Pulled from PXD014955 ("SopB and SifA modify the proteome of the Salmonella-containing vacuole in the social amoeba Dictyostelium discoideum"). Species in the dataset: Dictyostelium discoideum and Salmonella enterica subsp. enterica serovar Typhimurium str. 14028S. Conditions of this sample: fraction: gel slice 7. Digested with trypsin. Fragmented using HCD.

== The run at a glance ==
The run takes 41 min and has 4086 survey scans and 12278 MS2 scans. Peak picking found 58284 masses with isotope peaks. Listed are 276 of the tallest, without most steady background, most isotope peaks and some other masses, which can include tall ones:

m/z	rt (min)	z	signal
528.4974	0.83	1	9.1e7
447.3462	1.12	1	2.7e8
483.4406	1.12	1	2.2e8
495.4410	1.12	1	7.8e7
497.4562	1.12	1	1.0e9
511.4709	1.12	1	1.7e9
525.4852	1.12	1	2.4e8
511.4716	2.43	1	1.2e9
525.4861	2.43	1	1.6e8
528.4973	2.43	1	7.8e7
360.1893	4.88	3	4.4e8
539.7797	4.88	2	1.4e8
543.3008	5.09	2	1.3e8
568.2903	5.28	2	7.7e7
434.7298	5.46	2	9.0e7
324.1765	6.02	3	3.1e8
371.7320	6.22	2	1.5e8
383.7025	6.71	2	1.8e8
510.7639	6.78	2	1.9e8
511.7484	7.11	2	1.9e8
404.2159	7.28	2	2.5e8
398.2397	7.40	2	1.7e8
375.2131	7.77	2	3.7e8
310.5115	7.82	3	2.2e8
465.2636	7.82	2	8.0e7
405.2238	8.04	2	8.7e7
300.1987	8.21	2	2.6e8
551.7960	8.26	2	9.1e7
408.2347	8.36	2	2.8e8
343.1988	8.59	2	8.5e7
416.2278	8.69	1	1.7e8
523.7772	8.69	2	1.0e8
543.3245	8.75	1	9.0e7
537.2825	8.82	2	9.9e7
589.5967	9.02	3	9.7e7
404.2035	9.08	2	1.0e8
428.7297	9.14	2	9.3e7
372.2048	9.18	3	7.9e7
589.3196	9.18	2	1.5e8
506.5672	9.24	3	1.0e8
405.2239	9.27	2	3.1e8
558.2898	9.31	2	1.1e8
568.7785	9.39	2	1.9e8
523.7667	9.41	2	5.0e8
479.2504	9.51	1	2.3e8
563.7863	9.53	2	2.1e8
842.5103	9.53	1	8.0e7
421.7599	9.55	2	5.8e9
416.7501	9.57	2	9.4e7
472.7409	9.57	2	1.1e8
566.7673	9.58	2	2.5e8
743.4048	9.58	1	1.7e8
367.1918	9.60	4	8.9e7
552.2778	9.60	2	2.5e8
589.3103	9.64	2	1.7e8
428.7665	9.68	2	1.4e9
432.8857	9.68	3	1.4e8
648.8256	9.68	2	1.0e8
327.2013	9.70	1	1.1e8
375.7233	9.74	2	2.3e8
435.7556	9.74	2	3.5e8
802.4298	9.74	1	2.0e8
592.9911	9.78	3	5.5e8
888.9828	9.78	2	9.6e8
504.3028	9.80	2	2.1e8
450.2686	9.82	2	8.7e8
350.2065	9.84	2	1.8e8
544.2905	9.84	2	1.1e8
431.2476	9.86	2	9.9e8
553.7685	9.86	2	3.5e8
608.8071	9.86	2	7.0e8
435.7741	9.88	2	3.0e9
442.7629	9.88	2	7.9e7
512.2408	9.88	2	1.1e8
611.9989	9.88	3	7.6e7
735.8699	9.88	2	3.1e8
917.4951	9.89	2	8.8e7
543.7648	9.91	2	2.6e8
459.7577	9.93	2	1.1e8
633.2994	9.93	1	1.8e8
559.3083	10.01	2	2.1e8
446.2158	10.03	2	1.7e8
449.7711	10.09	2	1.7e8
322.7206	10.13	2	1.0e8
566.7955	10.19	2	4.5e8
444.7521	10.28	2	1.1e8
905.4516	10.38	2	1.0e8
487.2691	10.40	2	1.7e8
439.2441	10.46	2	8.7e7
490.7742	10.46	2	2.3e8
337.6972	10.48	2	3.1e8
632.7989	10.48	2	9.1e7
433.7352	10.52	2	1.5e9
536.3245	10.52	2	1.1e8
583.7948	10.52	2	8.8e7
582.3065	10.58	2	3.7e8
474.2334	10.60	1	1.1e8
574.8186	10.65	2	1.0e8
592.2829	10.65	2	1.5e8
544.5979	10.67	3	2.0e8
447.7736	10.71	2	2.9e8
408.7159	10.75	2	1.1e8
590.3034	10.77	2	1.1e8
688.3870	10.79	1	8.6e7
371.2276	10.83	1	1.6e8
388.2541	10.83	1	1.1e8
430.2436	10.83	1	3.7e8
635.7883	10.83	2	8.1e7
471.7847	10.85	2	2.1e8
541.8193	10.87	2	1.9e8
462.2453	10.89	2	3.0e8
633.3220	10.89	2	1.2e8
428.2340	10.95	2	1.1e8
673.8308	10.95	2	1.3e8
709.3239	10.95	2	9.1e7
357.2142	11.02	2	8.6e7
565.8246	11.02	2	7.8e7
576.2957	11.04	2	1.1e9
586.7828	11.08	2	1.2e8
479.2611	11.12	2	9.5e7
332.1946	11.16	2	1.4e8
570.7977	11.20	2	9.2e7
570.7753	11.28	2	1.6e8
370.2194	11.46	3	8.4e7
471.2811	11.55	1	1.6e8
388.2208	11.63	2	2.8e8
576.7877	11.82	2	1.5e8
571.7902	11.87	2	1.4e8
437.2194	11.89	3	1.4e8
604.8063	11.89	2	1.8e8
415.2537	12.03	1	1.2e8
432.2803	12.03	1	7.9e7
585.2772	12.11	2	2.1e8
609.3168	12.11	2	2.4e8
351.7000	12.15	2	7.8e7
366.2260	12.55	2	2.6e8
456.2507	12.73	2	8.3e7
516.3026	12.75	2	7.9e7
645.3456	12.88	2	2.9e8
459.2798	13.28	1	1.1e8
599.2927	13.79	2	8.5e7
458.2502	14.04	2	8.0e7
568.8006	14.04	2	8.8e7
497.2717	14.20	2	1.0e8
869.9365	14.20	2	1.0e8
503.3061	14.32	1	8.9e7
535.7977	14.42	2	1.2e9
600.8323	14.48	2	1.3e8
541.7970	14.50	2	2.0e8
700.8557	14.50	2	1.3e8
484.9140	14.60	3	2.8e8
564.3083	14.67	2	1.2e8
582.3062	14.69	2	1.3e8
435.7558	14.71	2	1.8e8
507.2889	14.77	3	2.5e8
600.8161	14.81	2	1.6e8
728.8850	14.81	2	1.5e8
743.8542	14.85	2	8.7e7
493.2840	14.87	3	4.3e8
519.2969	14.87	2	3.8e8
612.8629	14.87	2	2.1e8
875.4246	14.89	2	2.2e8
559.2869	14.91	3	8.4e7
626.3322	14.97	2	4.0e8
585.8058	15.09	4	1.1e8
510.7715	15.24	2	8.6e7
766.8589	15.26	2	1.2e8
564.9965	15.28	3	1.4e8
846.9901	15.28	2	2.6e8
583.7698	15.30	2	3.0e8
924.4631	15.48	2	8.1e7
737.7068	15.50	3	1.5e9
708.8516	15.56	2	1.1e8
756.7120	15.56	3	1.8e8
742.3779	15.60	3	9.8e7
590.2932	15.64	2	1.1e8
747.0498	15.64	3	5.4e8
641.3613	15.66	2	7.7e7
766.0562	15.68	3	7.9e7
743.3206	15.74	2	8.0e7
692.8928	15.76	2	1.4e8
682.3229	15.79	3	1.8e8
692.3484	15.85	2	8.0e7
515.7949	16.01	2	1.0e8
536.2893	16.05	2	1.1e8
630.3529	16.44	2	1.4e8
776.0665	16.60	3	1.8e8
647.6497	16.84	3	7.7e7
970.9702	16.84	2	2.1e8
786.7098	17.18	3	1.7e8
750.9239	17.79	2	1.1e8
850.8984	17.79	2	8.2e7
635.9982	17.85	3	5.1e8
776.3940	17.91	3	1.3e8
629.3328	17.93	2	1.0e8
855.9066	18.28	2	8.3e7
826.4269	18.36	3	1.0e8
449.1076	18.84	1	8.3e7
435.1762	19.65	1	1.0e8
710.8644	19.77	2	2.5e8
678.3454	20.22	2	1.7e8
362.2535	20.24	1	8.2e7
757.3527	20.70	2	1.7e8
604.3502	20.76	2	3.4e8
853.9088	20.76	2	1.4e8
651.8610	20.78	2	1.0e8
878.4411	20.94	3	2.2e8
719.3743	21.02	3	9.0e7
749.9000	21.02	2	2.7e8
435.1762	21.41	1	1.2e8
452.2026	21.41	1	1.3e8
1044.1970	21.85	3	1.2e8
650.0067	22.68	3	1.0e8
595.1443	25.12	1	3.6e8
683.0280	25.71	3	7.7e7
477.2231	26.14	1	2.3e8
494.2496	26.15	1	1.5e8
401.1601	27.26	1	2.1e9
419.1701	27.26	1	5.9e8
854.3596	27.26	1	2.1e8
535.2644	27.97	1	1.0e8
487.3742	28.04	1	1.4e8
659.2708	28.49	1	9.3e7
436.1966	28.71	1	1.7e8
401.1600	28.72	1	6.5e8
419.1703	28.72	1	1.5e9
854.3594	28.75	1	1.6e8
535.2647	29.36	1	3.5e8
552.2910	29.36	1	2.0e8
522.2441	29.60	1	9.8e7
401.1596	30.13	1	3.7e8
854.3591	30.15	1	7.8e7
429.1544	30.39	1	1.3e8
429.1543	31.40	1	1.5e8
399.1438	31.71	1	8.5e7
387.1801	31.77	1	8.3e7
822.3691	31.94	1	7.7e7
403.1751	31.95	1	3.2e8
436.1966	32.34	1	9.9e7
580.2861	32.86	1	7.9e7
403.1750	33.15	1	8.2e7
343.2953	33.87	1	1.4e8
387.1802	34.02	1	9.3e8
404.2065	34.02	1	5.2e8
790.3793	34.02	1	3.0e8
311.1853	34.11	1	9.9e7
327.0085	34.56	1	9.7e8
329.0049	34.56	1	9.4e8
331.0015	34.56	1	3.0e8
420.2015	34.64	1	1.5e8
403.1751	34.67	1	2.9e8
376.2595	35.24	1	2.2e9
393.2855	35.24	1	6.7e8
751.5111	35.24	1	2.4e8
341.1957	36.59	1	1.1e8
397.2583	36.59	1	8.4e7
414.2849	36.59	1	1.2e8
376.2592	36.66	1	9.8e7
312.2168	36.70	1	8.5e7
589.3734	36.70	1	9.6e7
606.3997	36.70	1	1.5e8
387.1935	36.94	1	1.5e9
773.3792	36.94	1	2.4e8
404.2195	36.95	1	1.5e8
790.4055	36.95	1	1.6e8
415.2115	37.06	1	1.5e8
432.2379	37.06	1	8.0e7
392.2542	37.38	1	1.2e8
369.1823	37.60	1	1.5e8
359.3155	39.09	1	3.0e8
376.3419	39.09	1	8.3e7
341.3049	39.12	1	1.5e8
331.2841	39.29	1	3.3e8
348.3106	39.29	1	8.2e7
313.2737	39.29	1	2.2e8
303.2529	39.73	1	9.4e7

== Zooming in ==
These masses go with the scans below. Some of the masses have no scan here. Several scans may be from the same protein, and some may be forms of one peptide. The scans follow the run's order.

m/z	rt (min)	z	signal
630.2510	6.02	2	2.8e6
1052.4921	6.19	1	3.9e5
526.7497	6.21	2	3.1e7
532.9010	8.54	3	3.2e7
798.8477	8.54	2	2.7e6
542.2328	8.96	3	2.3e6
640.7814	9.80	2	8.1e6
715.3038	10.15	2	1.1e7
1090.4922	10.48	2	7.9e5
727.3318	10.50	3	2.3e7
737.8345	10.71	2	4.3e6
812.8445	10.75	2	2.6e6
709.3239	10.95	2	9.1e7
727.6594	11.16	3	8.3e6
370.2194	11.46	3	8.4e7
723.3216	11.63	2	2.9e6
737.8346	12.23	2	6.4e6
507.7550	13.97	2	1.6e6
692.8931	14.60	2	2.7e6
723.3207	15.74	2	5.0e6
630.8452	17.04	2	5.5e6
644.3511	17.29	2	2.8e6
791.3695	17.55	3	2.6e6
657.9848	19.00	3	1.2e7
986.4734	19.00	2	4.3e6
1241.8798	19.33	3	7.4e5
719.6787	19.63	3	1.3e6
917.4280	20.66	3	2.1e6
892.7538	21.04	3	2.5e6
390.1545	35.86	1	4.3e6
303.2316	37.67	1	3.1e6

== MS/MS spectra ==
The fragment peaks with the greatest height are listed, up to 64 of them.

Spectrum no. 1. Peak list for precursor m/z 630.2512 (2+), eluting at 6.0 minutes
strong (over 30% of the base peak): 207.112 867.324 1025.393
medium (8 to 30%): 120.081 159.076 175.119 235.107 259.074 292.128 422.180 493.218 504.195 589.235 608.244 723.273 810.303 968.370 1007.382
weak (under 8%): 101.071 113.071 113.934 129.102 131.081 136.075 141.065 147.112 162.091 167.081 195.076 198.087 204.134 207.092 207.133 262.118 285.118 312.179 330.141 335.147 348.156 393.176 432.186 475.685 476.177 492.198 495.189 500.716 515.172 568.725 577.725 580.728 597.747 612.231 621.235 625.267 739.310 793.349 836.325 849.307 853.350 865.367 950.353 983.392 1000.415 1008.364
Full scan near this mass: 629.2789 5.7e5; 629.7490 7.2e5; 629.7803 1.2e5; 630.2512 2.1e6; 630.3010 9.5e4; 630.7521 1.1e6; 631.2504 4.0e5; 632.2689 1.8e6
Best hit: SFGTGSDDASC(cam)R (almost certain, 99%)
Explained peaks: 175.119 -> y1, 335.147 -> y2, 422.180 -> y3, 493.218 -> y4, 608.244 -> y5, 723.273 -> y6, 810.303 -> y7, 867.324 -> y8, 968.370 -> y9, 1025.393 -> y10, 235.107 -> b2, 292.128 -> b3, 393.176 -> b4, 849.307 -> y8-H2O, 950.353 -> y9-H2O, 475.685 -> y9-H2O++, 476.177 -> y9-NH3++, 1007.382 -> y10-H2O, 1008.364 -> y10-NH3, 504.195 -> y10-H2O++, 577.725 -> y11-H2O++, 432.186 -> b5-H2O, 207.112 -> a2, 131.081 -> internal GT-CO, 141.065 -> internal GT-H2O, 159.076 -> internal GT, 120.081 -> imm. F

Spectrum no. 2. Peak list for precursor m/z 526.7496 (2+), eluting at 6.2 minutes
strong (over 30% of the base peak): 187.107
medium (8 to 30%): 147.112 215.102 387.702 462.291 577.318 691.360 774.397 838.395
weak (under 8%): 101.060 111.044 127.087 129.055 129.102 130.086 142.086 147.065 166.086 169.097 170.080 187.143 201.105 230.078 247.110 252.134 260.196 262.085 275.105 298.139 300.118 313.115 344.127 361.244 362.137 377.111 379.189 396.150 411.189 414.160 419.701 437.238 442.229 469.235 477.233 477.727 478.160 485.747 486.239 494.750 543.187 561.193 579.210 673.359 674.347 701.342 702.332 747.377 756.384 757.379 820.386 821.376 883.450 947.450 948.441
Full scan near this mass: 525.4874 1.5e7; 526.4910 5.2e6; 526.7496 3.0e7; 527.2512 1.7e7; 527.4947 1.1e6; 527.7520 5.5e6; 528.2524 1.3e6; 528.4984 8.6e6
Best hit: DVM(ox)NDTTLK (almost certain, 99%)
Explained peaks: 147.112 -> y1, 260.196 -> y2, 361.244 -> y3, 462.291 -> y4, 577.318 -> y5, 691.360 -> y6, 838.395 -> y7, 419.701 -> y7++, 469.235 -> y8++, 215.102 -> b2, 362.137 -> b3, 129.102 -> y1-H2O, 130.086 -> y1-NH3, 774.397 -> y7-CH4SO, 820.386 -> y7-H2O, 821.376 -> y7-NH3, 387.702 -> y7-CH4SO++, 411.189 -> y7-NH3++, 437.238 -> y8-CH4SO++, 298.139 -> b3-CH4SO, 344.127 -> b3-H2O, 187.107 -> a2, 494.750 -> prec-CH4SO++, 230.078 -> internal ND, 247.110 -> internal VM(ox), 262.085 -> internal M(ox)N, 377.111 -> internal M(ox)ND, 478.160 -> internal M(ox)NDT

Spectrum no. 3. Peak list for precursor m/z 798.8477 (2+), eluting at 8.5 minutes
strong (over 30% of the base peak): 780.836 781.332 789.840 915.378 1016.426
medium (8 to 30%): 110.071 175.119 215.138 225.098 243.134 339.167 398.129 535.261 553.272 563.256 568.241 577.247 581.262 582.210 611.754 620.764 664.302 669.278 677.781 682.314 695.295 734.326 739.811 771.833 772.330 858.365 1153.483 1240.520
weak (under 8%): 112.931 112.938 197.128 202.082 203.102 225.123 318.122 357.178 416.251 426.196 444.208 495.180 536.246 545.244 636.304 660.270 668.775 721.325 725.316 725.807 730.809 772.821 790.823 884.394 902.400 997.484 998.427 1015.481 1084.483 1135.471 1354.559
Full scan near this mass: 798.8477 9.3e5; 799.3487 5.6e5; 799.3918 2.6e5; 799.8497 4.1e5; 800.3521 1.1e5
Best hit: ELNSHTGYLSC(cam)C(cam)R (almost certain, 99%)
Explained peaks: 175.119 -> y1, 495.180 -> y3, 582.210 -> y4, 695.295 -> y5, 858.365 -> y6, 915.378 -> y7, 1016.426 -> y8, 1153.483 -> y9, 577.247 -> y9++, 1240.520 -> y10, 620.764 -> y10++, 1354.559 -> y11, 677.781 -> y11++, 734.326 -> y12++, 243.134 -> b2, 357.178 -> b3, 444.208 -> b4, 581.262 -> b5, 682.314 -> b6, 902.400 -> b8, 1015.481 -> b9, 318.122 -> y2-NH3, 998.427 -> y8-H2O, 1135.471 -> y9-H2O, 568.241 -> y9-H2O++, 611.754 -> y10-H2O++, 668.775 -> y11-H2O++, 669.278 -> y11-NH3++, 725.316 -> y12-H2O++, 725.807 -> y12-NH3++, 225.123 -> b2-H2O, 339.167 -> b3-H2O, 426.196 -> b4-H2O, 563.256 -> b5-H2O, 664.302 -> b6-H2O, 721.325 -> b7-H2O, 884.394 -> b8-H2O, 997.484 -> b9-H2O, 215.138 -> a2, 553.272 -> a5, 789.840 -> prec-H2O++, 202.082 -> internal NS, 225.098 -> internal SH, 110.071 -> imm. H

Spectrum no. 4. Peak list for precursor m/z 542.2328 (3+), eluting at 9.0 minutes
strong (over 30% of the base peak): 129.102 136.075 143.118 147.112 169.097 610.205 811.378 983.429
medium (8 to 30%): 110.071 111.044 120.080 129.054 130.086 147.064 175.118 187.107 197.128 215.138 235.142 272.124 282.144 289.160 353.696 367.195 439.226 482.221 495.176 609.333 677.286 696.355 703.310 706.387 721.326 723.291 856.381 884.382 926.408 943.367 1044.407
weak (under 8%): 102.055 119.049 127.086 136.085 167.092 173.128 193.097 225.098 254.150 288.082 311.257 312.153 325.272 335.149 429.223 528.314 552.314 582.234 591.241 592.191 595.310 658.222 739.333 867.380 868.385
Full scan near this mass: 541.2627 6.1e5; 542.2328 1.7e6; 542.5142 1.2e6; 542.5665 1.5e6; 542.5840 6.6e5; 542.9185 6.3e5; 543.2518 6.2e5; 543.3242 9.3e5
Against scan 3, this peptide measures about 28.00 Da heavier. The peaks in common include scan 3's y1 and y3. Shifted by that mass, divided by the ion's charge: scan 3's y4 to 610.205, y5 to 723.291, y7 to 943.367, y8 to 1044.407, y9++ to 591.241.
Best hit: ELNSHTGYLS(fo)C(cam)C(cam)R (highly likely, 90%)
Explained peaks: 175.118 -> y1, 335.149 -> y2, 495.176 -> y3, 610.205 -> y4, 723.291 -> y5, 943.367 -> y7, 1044.407 -> y8, 591.241 -> y9++, 739.333 -> b7, 592.191 -> y4-H2O, 582.234 -> y9-H2O++, 721.326 -> b7-H2O, 884.382 -> b8-H2O, 102.055 -> a1, 215.138 -> a2, 110.071 -> imm. H, 136.075 -> imm. Y

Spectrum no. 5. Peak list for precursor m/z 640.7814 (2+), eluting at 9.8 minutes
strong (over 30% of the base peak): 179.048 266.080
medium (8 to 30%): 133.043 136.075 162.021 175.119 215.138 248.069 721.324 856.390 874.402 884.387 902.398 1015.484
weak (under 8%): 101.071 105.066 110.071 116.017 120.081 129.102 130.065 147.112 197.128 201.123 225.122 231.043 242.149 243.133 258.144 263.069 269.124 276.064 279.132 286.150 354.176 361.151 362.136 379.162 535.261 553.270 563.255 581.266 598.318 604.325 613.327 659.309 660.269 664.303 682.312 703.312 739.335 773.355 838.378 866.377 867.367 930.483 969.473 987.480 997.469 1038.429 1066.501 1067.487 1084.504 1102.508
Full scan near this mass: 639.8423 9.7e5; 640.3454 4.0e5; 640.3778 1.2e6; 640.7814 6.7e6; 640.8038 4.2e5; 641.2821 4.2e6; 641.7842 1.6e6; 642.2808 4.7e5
Against scan 3, the neutral mass is about 316.13 Da lighter. The peaks in common include that scan's b2, b5, b6, b8 and b9. Moved by the same mass: that scan's y3 to 179.048 (y1 here), y4 to 266.080 (y2 here), y5 to 379.162 (y3 here), y11 to 1038.429 (y9 here).
Best hit: ELNSHTGYLSC(cam) (almost certain, 99%)
Explained peaks: 179.048 -> y1, 266.080 -> y2, 379.162 -> y3, 1038.429 -> y9, 243.133 -> b2, 581.266 -> b5, 682.312 -> b6, 739.335 -> b7, 902.398 -> b8, 1015.484 -> b9, 1102.508 -> b10, 248.069 -> y2-H2O, 361.151 -> y3-H2O, 225.122 -> b2-H2O, 563.255 -> b5-H2O, 664.303 -> b6-H2O, 721.324 -> b7-H2O, 884.387 -> b8-H2O, 997.469 -> b9-H2O, 1084.504 -> b10-H2O, 215.138 -> a2, 553.270 -> a5, 874.402 -> a8, 987.480 -> a9, 201.123 -> internal LS, 110.071 -> imm. H, 133.043 -> imm. C(cam), 136.075 -> imm. Y

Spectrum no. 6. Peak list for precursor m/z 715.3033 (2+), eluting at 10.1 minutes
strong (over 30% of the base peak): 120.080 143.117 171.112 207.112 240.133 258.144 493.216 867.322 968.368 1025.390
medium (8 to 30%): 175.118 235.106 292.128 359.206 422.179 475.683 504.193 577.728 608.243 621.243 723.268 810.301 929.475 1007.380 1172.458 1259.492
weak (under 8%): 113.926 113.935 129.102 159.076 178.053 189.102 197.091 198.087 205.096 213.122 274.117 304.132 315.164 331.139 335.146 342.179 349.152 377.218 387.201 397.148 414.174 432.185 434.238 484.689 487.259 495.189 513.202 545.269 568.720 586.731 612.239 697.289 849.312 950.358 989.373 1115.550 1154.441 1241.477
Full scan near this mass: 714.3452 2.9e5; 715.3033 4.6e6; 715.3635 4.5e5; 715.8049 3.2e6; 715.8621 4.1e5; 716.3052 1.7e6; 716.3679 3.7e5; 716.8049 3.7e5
Relative to scan 1, the neutral mass is about 170.10 Da heavier. Recurring here: scan 1's y3, y4, y5, y6, y7, y8, y9 and y10.
Best hit: GLSFGTGSDDASC(cam)R (almost certain, 99%)
Explained peaks: 175.118 -> y1, 335.146 -> y2, 422.179 -> y3, 493.216 -> y4, 608.243 -> y5, 723.268 -> y6, 810.301 -> y7, 867.322 -> y8, 968.368 -> y9, 484.689 -> y9++, 1025.390 -> y10, 513.202 -> y10++, 1172.458 -> y11, 586.731 -> y11++, 1259.492 -> y12, 171.112 -> b2, 258.144 -> b3, 849.312 -> y8-H2O, 950.358 -> y9-H2O, 475.683 -> y9-H2O++, 1007.380 -> y10-H2O, 504.193 -> y10-H2O++, 1154.441 -> y11-H2O, 577.728 -> y11-H2O++, 1241.477 -> y12-H2O, 621.243 -> y12-H2O++, 240.133 -> b3-H2O, 387.201 -> b4-H2O, 545.269 -> b6-H2O, 143.117 -> a2, 159.076 -> internal GT, 205.096 -> internal FG, 207.112 -> internal SF-CO, 235.106 -> internal SF, 274.117 -> internal SFG-H2O, 292.128 -> internal SFG, 120.080 -> imm. F

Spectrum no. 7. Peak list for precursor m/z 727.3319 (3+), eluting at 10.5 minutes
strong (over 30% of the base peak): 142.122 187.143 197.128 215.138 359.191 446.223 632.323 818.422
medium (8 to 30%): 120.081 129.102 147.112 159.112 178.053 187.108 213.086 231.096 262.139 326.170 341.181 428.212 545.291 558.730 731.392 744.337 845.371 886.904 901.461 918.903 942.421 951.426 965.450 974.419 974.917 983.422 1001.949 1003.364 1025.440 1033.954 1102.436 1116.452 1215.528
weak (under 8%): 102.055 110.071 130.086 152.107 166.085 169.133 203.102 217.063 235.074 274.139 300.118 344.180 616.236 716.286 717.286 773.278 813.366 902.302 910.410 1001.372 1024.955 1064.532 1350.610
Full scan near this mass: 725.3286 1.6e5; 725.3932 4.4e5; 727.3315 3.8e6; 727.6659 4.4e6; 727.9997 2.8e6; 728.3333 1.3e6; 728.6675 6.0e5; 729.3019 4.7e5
Best hit: ITEFSDHNGDVM(ox)SVSVSPDK (almost certain, 99%)
Explained peaks: 147.112 -> y1, 262.139 -> y2, 359.191 -> y3, 446.223 -> y4, 545.291 -> y5, 632.323 -> y6, 731.392 -> y7, 818.422 -> y8, 965.450 -> y9, 1064.532 -> y10, 1350.610 -> y13, 744.337 -> y14++, 845.371 -> y16++, 918.903 -> y17++, 983.422 -> y18++, 1033.954 -> y19++, 215.138 -> b2, 344.180 -> b3, 1116.452 -> b10, 558.730 -> b10++, 1215.528 -> b11, 129.102 -> y1-H2O, 130.086 -> y1-NH3, 341.181 -> y3-H2O, 428.212 -> y4-H2O, 901.461 -> y9-CH4SO, 813.366 -> y16-CH4SO++, 886.904 -> y17-CH4SO++, 951.426 -> y18-CH4SO++, 974.419 -> y18-H2O++, 974.917 -> y18-NH3++, 1001.949 -> y19-CH4SO++, 1025.440 -> y19-NH3++, 197.128 -> b2-H2O, 326.170 -> b3-H2O, 716.286 -> b13-H2O++, 187.143 -> a2, 159.112 -> internal SV-CO, 187.108 -> internal SV, 203.102 -> internal TE-CO, 213.086 -> internal PD, 217.063 -> internal M(ox)S-H2O, 231.096 -> internal TE, 235.074 -> internal M(ox)S, 274.139 -> internal SVS, 300.118 -> internal SPD, 102.055 -> imm. E, 110.071 -> imm. H, 120.081 -> imm. F

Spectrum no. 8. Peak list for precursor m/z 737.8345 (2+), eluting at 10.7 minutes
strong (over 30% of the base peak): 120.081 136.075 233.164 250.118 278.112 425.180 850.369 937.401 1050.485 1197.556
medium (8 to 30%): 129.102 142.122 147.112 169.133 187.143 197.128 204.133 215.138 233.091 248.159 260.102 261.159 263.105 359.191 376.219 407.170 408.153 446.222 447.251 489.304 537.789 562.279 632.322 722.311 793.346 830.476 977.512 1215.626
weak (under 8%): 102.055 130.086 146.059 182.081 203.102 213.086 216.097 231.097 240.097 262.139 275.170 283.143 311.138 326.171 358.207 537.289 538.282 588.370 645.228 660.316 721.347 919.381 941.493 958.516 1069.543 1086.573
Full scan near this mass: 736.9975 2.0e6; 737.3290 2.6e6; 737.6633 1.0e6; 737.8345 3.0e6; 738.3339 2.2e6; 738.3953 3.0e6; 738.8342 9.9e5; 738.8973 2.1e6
Best hit: unassigned

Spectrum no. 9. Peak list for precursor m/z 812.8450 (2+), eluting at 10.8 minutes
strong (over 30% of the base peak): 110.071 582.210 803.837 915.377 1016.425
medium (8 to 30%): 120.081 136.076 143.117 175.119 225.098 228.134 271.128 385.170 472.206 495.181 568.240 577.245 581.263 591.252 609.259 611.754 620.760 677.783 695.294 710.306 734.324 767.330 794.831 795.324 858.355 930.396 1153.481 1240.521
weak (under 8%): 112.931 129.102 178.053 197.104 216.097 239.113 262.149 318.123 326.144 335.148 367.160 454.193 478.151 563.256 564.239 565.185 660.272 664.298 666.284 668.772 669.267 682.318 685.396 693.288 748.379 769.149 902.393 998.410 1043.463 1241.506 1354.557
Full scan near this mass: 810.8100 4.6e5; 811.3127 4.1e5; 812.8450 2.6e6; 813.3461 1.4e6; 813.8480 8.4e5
The same neutral mass as scan 4, in a different charge state, but 2 min later. A modification may sit on another residue here, which would move the fragments between the two sites. Shared peaks include scan 4's y1, y2 and y3.
Best hit: (fo)-ELNSHTGYLSC(cam)C(cam)R (highly likely, 90%)
Explained peaks: 175.119 -> y1, 335.148 -> y2, 495.181 -> y3, 582.210 -> y4, 695.294 -> y5, 858.355 -> y6, 915.377 -> y7, 1016.425 -> y8, 1153.481 -> y9, 577.245 -> y9++, 1240.521 -> y10, 620.760 -> y10++, 1354.557 -> y11, 677.783 -> y11++, 734.324 -> y12++, 271.128 -> b2, 385.170 -> b3, 472.206 -> b4, 609.259 -> b5, 710.306 -> b6, 767.330 -> b7, 930.396 -> b8, 318.123 -> y2-NH3, 478.151 -> y3-NH3, 565.185 -> y4-NH3, 998.410 -> y8-H2O, 568.240 -> y9-H2O++, 611.754 -> y10-H2O++, 668.772 -> y11-H2O++, 669.267 -> y11-NH3++, 367.160 -> b3-H2O, 454.193 -> b4-H2O, 591.252 -> b5-H2O, 693.288 -> b6-NH3, 581.263 -> a5, 902.393 -> a8, 803.837 -> prec-H2O++, 197.104 -> internal SH-CO, 225.098 -> internal SH, 228.134 -> internal LN, 239.113 -> internal HT, 326.144 -> internal SHT, 110.071 -> imm. H, 136.076 -> imm. Y

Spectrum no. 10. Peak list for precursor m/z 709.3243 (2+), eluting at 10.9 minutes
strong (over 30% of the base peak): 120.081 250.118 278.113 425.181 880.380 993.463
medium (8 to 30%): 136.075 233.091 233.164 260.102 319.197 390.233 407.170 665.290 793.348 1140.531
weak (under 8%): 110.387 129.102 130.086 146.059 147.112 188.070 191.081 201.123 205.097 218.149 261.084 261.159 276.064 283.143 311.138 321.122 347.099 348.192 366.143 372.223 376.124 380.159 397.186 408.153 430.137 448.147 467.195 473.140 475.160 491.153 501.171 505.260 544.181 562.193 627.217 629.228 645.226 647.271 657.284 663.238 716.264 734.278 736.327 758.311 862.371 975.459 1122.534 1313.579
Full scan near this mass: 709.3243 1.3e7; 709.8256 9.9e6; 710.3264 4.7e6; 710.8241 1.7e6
Best hit: NYFISGAC(cam)DATAK (almost certain, 99%)
Explained peaks: 147.112 -> y1, 218.149 -> y2, 319.197 -> y3, 390.233 -> y4, 505.260 -> y5, 665.290 -> y6, 736.327 -> y7, 793.348 -> y8, 880.380 -> y9, 993.463 -> y10, 1140.531 -> y11, 278.113 -> b2, 425.181 -> b3, 129.102 -> y1-H2O, 130.086 -> y1-NH3, 201.123 -> y2-NH3, 372.223 -> y4-H2O, 862.371 -> y9-H2O, 975.459 -> y10-H2O, 260.102 -> b2-H2O, 261.084 -> b2-NH3, 407.170 -> b3-H2O, 408.153 -> b3-NH3, 250.118 -> a2, 233.164 -> internal FI-CO, 261.159 -> internal FI, 276.064 -> internal C(cam)D, 283.143 -> internal YF-CO, 311.138 -> internal YF, 347.099 -> internal AC(cam)D, 348.192 -> internal FIS, 376.124 -> internal SGAC(cam), 448.147 -> internal C(cam)DAT, 120.081 -> imm. F, 136.075 -> imm. Y

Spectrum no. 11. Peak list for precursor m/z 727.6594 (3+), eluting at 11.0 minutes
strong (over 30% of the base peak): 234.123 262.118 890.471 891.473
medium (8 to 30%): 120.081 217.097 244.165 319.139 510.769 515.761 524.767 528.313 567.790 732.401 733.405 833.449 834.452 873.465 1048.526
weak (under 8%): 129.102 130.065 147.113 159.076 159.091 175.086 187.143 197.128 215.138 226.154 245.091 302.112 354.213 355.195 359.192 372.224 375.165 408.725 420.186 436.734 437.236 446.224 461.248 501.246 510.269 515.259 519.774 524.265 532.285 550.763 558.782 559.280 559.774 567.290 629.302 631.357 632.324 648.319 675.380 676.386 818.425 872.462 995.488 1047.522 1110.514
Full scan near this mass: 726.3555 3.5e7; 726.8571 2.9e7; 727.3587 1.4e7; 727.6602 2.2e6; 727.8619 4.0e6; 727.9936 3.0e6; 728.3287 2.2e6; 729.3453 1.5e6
Relative to scan 7, the neutral mass is about 0.98 Da heavier. Recurring here: scan 7's b2, y1, y3, y4, y6 and y8.
Best hit: ITEFSDHN(deam)GDVM(ox)SVSVSPDK (about even, 55%)
Explained peaks: 147.113 -> y1, 359.192 -> y3, 446.224 -> y4, 632.324 -> y6, 818.425 -> y8, 215.138 -> b2, 129.102 -> y1-H2O, 197.128 -> b2-H2O, 187.143 -> a2, 120.081 -> imm. F

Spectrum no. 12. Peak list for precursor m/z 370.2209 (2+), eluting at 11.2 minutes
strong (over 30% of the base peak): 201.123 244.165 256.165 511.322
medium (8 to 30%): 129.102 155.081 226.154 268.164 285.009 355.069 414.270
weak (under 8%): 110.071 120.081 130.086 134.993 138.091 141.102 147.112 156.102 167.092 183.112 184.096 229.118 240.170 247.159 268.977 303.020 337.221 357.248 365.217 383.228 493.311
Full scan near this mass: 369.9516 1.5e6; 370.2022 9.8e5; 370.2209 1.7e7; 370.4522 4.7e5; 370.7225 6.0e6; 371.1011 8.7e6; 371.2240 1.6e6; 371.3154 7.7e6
Best hit: DLPGLPK (highly likely, 85%)
Explained peaks: 147.112 -> y1, 244.165 -> y2, 357.248 -> y3, 414.270 -> y4, 511.322 -> y5, 256.165 -> y5++, 229.118 -> b2, 129.102 -> y1-H2O, 130.086 -> y1-NH3, 226.154 -> y2-H2O, 201.123 -> a2, 155.081 -> internal PG, 268.164 -> internal LPG, 365.217 -> internal PGLP

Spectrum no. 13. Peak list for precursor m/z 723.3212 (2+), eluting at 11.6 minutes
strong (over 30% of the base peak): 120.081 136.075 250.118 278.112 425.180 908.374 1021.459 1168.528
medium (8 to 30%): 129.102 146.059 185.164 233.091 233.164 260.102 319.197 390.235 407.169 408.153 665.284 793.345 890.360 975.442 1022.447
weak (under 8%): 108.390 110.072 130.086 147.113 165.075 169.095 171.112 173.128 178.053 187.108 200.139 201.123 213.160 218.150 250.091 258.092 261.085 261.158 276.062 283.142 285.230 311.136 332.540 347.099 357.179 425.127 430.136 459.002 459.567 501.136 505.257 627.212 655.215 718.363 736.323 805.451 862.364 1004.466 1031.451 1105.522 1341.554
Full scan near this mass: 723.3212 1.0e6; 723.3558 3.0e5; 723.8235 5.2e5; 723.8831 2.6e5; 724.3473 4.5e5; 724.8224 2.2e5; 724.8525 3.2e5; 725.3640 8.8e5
Compared with scan 10, this peptide measures about 27.99 Da heavier. Shared peaks include that scan's y1, y2, y3, y4, y5, y6, y7 and y8. Moved by the same mass: that scan's y9 to 908.374, y10 to 1021.459, y11 to 1168.528.
Best hit: NYFIS(fo)GAC(cam)DATAK (highly likely, 90%)
Explained peaks: 147.113 -> y1, 218.150 -> y2, 319.197 -> y3, 390.235 -> y4, 505.257 -> y5, 665.284 -> y6, 736.323 -> y7, 793.345 -> y8, 908.374 -> y9, 1021.459 -> y10, 1168.528 -> y11, 278.112 -> b2, 425.180 -> b3, 129.102 -> y1-H2O, 130.086 -> y1-NH3, 200.139 -> y2-H2O, 201.123 -> y2-NH3, 890.360 -> y9-H2O, 260.102 -> b2-H2O, 261.085 -> b2-NH3, 407.169 -> b3-H2O, 408.153 -> b3-NH3, 250.118 -> a2, 233.164 -> internal FI-CO, 261.158 -> internal FI, 276.062 -> internal C(cam)D, 283.142 -> internal YF-CO, 311.136 -> internal YF, 347.099 -> internal AC(cam)D, 357.179 -> internal IS(fo)GA, 120.081 -> imm. F, 136.075 -> imm. Y

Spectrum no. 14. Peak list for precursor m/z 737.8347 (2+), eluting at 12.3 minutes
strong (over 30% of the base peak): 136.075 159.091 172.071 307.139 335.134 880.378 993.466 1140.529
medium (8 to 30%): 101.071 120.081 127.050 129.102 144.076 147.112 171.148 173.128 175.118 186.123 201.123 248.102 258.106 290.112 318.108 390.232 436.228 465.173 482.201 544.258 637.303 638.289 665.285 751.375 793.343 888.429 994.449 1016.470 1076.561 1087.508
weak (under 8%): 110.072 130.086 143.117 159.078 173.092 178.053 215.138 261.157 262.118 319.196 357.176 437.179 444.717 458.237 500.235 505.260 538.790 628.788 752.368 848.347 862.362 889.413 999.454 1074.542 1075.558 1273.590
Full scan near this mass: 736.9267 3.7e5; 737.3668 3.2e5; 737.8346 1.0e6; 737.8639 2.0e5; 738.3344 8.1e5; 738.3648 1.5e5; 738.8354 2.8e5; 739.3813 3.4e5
Against scan 10, this peptide measures about 57.02 Da heavier. The peaks in common include that scan's y3, y4, y5, y6, y8, y9, y10 and y11. Shifted by that mass: scan 10's b2 to 335.134, b3 to 482.201.
Best hit: (cam)-NYFISGAC(cam)DATAK (more likely than not, 80%)
Explained peaks: 147.112 -> y1, 319.196 -> y3, 390.232 -> y4, 505.260 -> y5, 665.285 -> y6, 793.343 -> y8, 880.378 -> y9, 993.466 -> y10, 1140.529 -> y11, 172.071 -> b1, 335.134 -> b2, 482.201 -> b3, 129.102 -> y1-H2O, 130.086 -> y1-NH3, 201.123 -> y2-NH3, 862.362 -> y9-H2O, 318.108 -> b2-NH3, 465.173 -> b3-NH3, 144.076 -> a1, 307.139 -> a2, 173.092 -> internal AT, 261.157 -> internal FI, 120.081 -> imm. F, 136.075 -> imm. Y

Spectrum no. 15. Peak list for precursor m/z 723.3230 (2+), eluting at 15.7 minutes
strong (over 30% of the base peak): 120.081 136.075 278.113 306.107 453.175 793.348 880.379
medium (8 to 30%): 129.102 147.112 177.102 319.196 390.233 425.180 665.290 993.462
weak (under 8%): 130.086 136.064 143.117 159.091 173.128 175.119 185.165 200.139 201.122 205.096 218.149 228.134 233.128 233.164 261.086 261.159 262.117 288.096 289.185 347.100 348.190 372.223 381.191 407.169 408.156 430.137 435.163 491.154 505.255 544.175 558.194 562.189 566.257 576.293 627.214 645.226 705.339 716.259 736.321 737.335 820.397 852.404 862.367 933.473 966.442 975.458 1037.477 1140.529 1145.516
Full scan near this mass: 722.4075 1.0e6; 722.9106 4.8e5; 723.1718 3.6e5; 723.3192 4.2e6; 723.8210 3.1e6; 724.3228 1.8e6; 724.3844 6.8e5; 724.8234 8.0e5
Same precursor as scan 13, but 4 min later. A modification may sit on another residue here, which would move the fragments between the two sites. Shared peaks include that scan's y1, y2, y3, y4, y5, y6, y7 and y8.
Best hit: (fo)-NYFISGAC(cam)DATAK (highly likely, 90%)
Explained peaks: 147.112 -> y1, 218.149 -> y2, 319.196 -> y3, 390.233 -> y4, 505.255 -> y5, 665.290 -> y6, 736.321 -> y7, 793.348 -> y8, 880.379 -> y9, 993.462 -> y10, 1140.529 -> y11, 306.107 -> b2, 453.175 -> b3, 566.257 -> b4, 129.102 -> y1-H2O, 130.086 -> y1-NH3, 200.139 -> y2-H2O, 201.122 -> y2-NH3, 372.223 -> y4-H2O, 862.367 -> y9-H2O, 975.458 -> y10-H2O, 288.096 -> b2-H2O, 435.163 -> b3-H2O, 278.113 -> a2, 425.180 -> a3, 233.164 -> internal FI-CO, 261.159 -> internal FI, 347.100 -> internal AC(cam)D, 348.190 -> internal FIS, 120.081 -> imm. F, 136.075 -> imm. Y

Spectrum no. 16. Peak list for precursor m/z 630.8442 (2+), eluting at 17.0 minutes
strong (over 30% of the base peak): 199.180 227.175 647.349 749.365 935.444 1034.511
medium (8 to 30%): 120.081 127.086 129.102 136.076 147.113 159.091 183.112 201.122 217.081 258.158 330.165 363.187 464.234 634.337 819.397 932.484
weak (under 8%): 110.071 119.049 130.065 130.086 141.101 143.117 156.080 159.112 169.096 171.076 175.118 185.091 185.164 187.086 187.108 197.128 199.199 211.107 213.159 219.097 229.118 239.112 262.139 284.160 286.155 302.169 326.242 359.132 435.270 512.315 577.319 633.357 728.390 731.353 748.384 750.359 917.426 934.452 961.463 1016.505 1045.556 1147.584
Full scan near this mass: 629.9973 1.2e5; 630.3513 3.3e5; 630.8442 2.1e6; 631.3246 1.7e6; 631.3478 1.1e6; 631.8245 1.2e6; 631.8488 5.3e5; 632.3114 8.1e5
Best hit: LLVWDGLTTN(deam)K (almost certain, 99%)
Explained peaks: 147.113 -> y1, 262.139 -> y2, 363.187 -> y3, 464.234 -> y4, 577.319 -> y5, 634.337 -> y6, 749.365 -> y7, 935.444 -> y8, 1034.511 -> y9, 227.175 -> b2, 326.242 -> b3, 129.102 -> y1-H2O, 130.086 -> y1-NH3, 731.353 -> y7-H2O, 917.426 -> y8-H2O, 1016.505 -> y9-H2O, 199.180 -> a2, 185.164 -> internal LV-CO, 213.159 -> internal LV, 217.081 -> internal TN(deam), 258.158 -> internal VW-CO, 286.155 -> internal VW, 359.132 -> internal WDG, 159.091 -> imm. W

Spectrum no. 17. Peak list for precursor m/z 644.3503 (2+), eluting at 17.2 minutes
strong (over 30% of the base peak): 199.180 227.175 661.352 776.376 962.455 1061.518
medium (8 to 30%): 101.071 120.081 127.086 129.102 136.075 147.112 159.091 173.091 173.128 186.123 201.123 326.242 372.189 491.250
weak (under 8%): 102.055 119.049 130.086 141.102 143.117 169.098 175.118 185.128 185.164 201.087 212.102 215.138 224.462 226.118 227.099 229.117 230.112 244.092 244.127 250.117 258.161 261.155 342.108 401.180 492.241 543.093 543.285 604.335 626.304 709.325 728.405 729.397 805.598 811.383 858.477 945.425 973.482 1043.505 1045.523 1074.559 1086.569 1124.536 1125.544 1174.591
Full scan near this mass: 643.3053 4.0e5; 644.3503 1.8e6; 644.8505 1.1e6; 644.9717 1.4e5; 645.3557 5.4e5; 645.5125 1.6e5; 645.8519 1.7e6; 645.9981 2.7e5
Compared with scan 16, this peptide measures about 27.01 Da heavier. Recurring here: that scan's b2, b3 and y1. Shifted by that mass: that scan's y4 to 491.250, y6 to 661.352, y7 to 776.376, y8 to 962.455, y9 to 1061.518.
Best hit: LLVWDGLTT(fo)NK (about even, 55%); LLVWDGLT(fo)TNK (less likely, 35%)
Explained peaks under the best match: 147.112 -> y1, 261.155 -> y2, 491.250 -> y4, 661.352 -> y6, 776.376 -> y7, 962.455 -> y8, 1061.518 -> y9, 227.175 -> b2, 326.242 -> b3, 129.102 -> y1-H2O, 130.086 -> y1-NH3, 244.127 -> y2-NH3, 372.189 -> y3-H2O, 945.425 -> y8-NH3, 1043.505 -> y9-H2O, 199.180 -> a2, 215.138 -> internal LT, 244.092 -> internal T(fo)N, 401.180 -> internal VWD, 159.091 -> imm. W

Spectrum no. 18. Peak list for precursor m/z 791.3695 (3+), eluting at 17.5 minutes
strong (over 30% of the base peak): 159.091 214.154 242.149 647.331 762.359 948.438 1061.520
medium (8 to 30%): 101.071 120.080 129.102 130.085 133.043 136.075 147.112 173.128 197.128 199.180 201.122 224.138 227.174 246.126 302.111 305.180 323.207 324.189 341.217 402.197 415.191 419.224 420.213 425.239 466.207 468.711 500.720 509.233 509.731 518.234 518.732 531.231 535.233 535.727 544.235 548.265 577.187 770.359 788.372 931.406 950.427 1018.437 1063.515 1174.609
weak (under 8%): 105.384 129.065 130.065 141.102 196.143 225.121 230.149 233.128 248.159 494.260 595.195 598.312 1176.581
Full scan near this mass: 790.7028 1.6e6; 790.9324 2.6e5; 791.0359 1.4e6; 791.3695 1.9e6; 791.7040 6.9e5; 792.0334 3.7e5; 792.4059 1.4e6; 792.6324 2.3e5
Best hit: QIVTSSGDM(ox)TC(cam)ILWDVENGTK at M+2 (almost certain, 99%)
Explained peaks: 147.112 -> y1, 248.159 -> y2, 305.180 -> y3, 419.224 -> y4, 548.265 -> y5, 647.331 -> y6, 762.359 -> y7, 948.438 -> y8, 1061.520 -> y9, 1174.609 -> y10, 242.149 -> b2, 341.217 -> b3, 788.372 -> b8, 129.102 -> y1-H2O, 130.085 -> y1-NH3, 230.149 -> y2-H2O, 402.197 -> y4-NH3, 931.406 -> y8-NH3, 466.207 -> y8-NH3++, 224.138 -> b2-H2O, 225.121 -> b2-NH3, 323.207 -> b3-H2O, 324.189 -> b3-NH3, 425.239 -> b4-NH3, 598.312 -> b6-H2O, 770.359 -> b8-H2O, 1018.437 -> b10-H2O, 101.071 -> a1, 214.154 -> a2, 173.128 -> internal VT-CO, 199.180 -> internal IL-CO, 201.122 -> internal VT, 227.174 -> internal IL, 302.111 -> internal WD, 133.043 -> imm. C(cam), 159.091 -> imm. W

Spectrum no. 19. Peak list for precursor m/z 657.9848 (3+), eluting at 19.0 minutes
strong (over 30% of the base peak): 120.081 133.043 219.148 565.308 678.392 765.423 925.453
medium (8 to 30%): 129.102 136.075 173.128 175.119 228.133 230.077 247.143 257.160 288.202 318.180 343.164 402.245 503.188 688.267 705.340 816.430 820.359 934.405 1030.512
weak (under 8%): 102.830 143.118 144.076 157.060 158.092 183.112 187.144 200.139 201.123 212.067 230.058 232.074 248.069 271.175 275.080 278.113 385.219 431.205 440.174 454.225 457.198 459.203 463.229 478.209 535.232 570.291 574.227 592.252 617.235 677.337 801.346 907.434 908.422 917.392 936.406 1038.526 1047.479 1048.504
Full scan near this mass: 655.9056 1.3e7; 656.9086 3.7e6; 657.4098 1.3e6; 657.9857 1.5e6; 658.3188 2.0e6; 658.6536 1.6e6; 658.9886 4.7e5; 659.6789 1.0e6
Best hit: FVAC(cam)GGLDNIC(cam)SIYNLR (almost certain, 99%)
Explained peaks: 175.119 -> y1, 288.202 -> y2, 402.245 -> y3, 565.308 -> y4, 678.392 -> y5, 765.423 -> y6, 925.453 -> y7, 463.229 -> y7++, 1038.526 -> y8, 247.143 -> b2, 318.180 -> b3, 478.209 -> b4, 535.232 -> b5, 592.252 -> b6, 705.340 -> b7, 820.359 -> b8, 934.405 -> b9, 1047.479 -> b10, 158.092 -> y1-NH3, 271.175 -> y2-NH3, 385.219 -> y3-NH3, 907.434 -> y7-H2O, 908.422 -> y7-NH3, 454.225 -> y7-H2O++, 219.148 -> a2, 677.337 -> a7, 173.128 -> internal SI-CO, 183.112 -> internal SI-H2O, 200.139 -> internal NI-CO, 201.123 -> internal SI, 228.133 -> internal NI, 230.058 -> internal C(cam)S-H2O, 230.077 -> internal DN, 232.074 -> internal AC(cam), 248.069 -> internal C(cam)S, 275.080 -> internal C(cam)GG, 278.113 -> internal YN, 503.188 -> internal DNIC(cam), 120.081 -> imm. F, 133.043 -> imm. C(cam), 136.075 -> imm. Y

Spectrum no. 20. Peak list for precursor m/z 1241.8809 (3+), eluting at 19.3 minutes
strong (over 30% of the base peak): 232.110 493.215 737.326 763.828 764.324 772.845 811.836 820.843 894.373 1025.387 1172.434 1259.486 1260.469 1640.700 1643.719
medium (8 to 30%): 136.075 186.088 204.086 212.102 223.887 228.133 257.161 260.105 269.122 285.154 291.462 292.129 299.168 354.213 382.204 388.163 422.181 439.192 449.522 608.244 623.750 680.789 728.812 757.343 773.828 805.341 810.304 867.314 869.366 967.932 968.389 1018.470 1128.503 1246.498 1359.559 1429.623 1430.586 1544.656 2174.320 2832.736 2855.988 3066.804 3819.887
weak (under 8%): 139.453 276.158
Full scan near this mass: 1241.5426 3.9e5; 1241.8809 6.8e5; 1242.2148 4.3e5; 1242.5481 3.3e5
Best hit: C(cam)VQTFTGHEADINAVQYFPNGLSFGTGSDDASC(cam)R at M+2 (almost certain, 98%)
Explained peaks: 422.181 -> y3, 493.215 -> y4, 608.244 -> y5, 810.304 -> y7, 867.314 -> y8, 968.389 -> y9, 1025.387 -> y10, 1172.434 -> y11, 1259.486 -> y12, 1429.623 -> y14, 1640.700 -> y16, 820.843 -> y16++, 894.373 -> y17++, 260.105 -> b2, 388.163 -> b3, 737.326 -> b6, 1246.498 -> b11, 623.750 -> b11++, 1544.656 -> b14, 772.845 -> b14++, 1643.719 -> b15, 967.932 -> b17++, 811.836 -> y16-H2O++, 728.812 -> b13-NH3++, 763.828 -> b14-H2O++, 764.324 -> b14-NH3++, 232.110 -> a2, 186.088 -> internal NA, 212.102 -> internal PN, 228.133 -> internal VQ, 269.122 -> internal PNG, 285.154 -> internal NAV, 292.129 -> internal QY, 299.168 -> internal INA, 382.204 -> internal PNGL, 439.192 -> internal QYF, 136.075 -> imm. Y

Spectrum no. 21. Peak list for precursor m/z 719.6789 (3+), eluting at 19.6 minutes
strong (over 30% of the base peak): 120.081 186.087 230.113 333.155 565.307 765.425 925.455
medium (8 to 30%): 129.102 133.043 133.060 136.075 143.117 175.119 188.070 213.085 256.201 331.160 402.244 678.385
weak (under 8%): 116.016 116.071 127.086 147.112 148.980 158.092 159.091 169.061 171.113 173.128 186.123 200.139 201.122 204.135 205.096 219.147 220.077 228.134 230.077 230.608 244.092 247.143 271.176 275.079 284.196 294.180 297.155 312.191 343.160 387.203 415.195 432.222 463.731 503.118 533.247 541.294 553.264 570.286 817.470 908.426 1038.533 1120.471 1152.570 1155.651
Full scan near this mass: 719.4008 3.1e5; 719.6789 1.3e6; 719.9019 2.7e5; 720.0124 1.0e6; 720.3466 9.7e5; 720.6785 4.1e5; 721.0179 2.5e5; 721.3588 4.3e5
Against scan 19, this peptide measures about 185.08 Da heavier. Shared peaks include that scan's y1, y3, y4, y5, y6, y7 and y8. Moved by the same mass: scan 19's b2 to 432.222 (b4 here).
Best hit: ANFVAC(cam)GGLDNIC(cam)SIYNLR (almost certain, 99%)
Explained peaks: 175.119 -> y1, 402.244 -> y3, 565.307 -> y4, 678.385 -> y5, 765.425 -> y6, 925.455 -> y7, 1038.533 -> y8, 1152.570 -> y9, 186.087 -> b2, 333.155 -> b3, 432.222 -> b4, 271.176 -> y2-NH3, 908.426 -> y7-NH3, 169.061 -> b2-NH3, 415.195 -> b4-NH3, 158.092 -> a2, 143.117 -> internal VA-CO, 171.113 -> internal VA, 173.128 -> internal SI-CO, 200.139 -> internal NI-CO, 201.122 -> internal SI, 219.147 -> internal FV-CO, 228.134 -> internal NI, 230.077 -> internal DN, 247.143 -> internal FV, 275.079 -> internal C(cam)GG, 343.160 -> internal LDN, 120.081 -> imm. F, 133.043 -> imm. C(cam), 136.075 -> imm. Y

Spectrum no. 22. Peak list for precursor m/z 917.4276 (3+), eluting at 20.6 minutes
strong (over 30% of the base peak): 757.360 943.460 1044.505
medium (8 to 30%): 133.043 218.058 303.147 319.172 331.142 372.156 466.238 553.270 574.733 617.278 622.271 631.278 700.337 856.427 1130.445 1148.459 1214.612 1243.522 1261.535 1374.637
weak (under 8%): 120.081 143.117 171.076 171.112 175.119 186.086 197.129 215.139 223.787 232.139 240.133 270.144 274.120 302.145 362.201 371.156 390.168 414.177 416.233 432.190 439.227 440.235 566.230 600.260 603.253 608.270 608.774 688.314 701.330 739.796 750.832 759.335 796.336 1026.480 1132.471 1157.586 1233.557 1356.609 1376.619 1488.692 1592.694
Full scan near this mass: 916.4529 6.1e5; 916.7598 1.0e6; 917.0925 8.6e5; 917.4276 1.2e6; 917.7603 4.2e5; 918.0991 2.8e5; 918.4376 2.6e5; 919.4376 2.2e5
Best hit: ELM(ox)QYTHDNILC(cam)GITSVGFSFSGR at M+2 (almost certain, 99%)
Explained peaks: 175.119 -> y1, 232.139 -> y2, 319.172 -> y3, 466.238 -> y4, 553.270 -> y5, 700.337 -> y6, 757.360 -> y7, 856.427 -> y8, 943.460 -> y9, 1044.505 -> y10, 1157.586 -> y11, 1214.612 -> y12, 390.168 -> b3, 1148.459 -> b9, 574.733 -> b9++, 1261.535 -> b10, 631.278 -> b10++, 1374.637 -> b11, 796.336 -> b13++, 302.145 -> y3-NH3, 372.156 -> b3-H2O, 1130.445 -> b9-H2O, 1243.522 -> b10-H2O, 622.271 -> b10-H2O++, 1356.609 -> b11-H2O, 215.139 -> a2, 1233.557 -> a10, 143.117 -> internal GI-CO, 171.112 -> internal GI, 218.058 -> internal C(cam)G, 274.120 -> internal LC(cam), 331.142 -> internal LC(cam)G, 432.190 -> internal C(cam)GIT, 120.081 -> imm. F, 133.043 -> imm. C(cam)

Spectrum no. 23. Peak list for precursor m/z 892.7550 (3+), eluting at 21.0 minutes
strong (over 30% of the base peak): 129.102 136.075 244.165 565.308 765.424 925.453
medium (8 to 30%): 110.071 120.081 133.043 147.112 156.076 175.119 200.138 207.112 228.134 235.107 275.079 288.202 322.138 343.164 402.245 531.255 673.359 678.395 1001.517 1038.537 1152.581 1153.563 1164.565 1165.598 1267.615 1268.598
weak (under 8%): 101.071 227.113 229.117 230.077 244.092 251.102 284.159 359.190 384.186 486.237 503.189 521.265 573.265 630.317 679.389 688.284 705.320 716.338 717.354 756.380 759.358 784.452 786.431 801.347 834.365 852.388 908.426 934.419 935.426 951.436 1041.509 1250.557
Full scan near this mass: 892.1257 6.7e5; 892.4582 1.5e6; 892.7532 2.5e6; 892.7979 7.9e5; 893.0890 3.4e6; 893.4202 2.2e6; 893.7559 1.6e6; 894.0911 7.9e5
Compared with scan 21, this peptide measures about 519.23 Da heavier. Recurring here: that scan's y1, y3, y4, y5, y6, y7, y8 and y9. Shifted by that mass: scan 21's b2 to 705.320 (b7 here), b3 to 852.388 (b8 here).
Best hit: AYSPTANFVAC(cam)GGLDNIC(cam)SIYNLR (almost certain, 99%)
Explained peaks: 175.119 -> y1, 288.202 -> y2, 402.245 -> y3, 565.308 -> y4, 678.395 -> y5, 765.424 -> y6, 925.453 -> y7, 1038.537 -> y8, 1152.581 -> y9, 1267.615 -> y10, 235.107 -> b2, 322.138 -> b3, 705.320 -> b7, 852.388 -> b8, 908.426 -> y7-NH3, 573.265 -> b6-H2O, 207.112 -> a2, 200.138 -> internal NI-CO, 228.134 -> internal NI, 229.117 -> internal LD, 230.077 -> internal DN, 251.102 -> internal YS, 275.079 -> internal C(cam)GG, 384.186 -> internal PTAN, 503.189 -> internal DNIC(cam), 531.255 -> internal PTANF, 120.081 -> imm. F, 133.043 -> imm. C(cam), 136.075 -> imm. Y

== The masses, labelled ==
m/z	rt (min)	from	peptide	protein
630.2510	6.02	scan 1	SFGTGSDDASC(cam)R	gpbA
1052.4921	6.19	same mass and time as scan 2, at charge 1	DVM(ox)NDTTLK	gpbA
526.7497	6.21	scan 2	DVM(ox)NDTTLK	gpbA
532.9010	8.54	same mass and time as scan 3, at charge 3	ELNSHTGYLSC(cam)C(cam)R	gpbA
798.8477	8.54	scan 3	ELNSHTGYLSC(cam)C(cam)R	gpbA
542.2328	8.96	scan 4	ELNSHTGYLS(fo)C(cam)C(cam)R	gpbA
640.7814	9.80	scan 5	ELNSHTGYLSC(cam)	gpbA
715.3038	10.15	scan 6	GLSFGTGSDDASC(cam)R	gpbA
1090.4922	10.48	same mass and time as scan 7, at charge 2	ITEFSDHNGDVM(ox)SVSVSPDK	gpbA
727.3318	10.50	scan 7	ITEFSDHNGDVM(ox)SVSVSPDK	gpbA
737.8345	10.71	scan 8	unknown	-
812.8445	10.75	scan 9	(fo)-ELNSHTGYLSC(cam)C(cam)R	gpbA
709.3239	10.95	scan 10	NYFISGAC(cam)DATAK	gpbA
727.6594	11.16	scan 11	ITEFSDHN(deam)GDVM(ox)SVSVSPDK (uncertain)	gpbA, if the peptide is right
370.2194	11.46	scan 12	DLPGLPK	gpbA
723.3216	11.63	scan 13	NYFIS(fo)GAC(cam)DATAK	gpbA
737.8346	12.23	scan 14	(cam)-NYFISGAC(cam)DATAK (uncertain)	gpbA, if the peptide is right
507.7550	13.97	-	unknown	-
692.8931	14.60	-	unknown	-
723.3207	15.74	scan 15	(fo)-NYFISGAC(cam)DATAK	gpbA
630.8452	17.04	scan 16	LLVWDGLTTN(deam)K	gpbA
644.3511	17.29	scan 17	LLVWDGLTT(fo)NK (site uncertain)	gpbA
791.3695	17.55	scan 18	QIVTSSGDM(ox)TC(cam)ILWDVENGTK at M+2	gpbA
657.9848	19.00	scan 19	FVAC(cam)GGLDNIC(cam)SIYNLR	gpbA
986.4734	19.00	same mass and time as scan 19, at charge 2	FVAC(cam)GGLDNIC(cam)SIYNLR	gpbA
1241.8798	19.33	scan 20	C(cam)VQTFTGHEADINAVQYFPNGLSFGTGSDDASC(cam)R at M+2	gpbA
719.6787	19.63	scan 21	ANFVAC(cam)GGLDNIC(cam)SIYNLR	gpbA
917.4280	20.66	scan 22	ELM(ox)QYTHDNILC(cam)GITSVGFSFSGR at M+2	gpbA
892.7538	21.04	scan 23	AYSPTANFVAC(cam)GGLDNIC(cam)SIYNLR	gpbA
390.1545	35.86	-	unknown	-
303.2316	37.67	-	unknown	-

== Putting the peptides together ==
- Scans 1, 2, 3, 4, 5, 6, 7, 9, 10, 12, 13, 15, 16, 17, 18, 19, 20, 21, 22 and 23: 15 peptides of Guanine nucleotide-binding protein subunit beta (gpbA, P36408). These scans cover residues 28-36, 41-47, 86-96, 111-134, 145-157, 163-216, 225-258 and 267-290 of its 347 residues. Scans 11 and 14 may belong here too.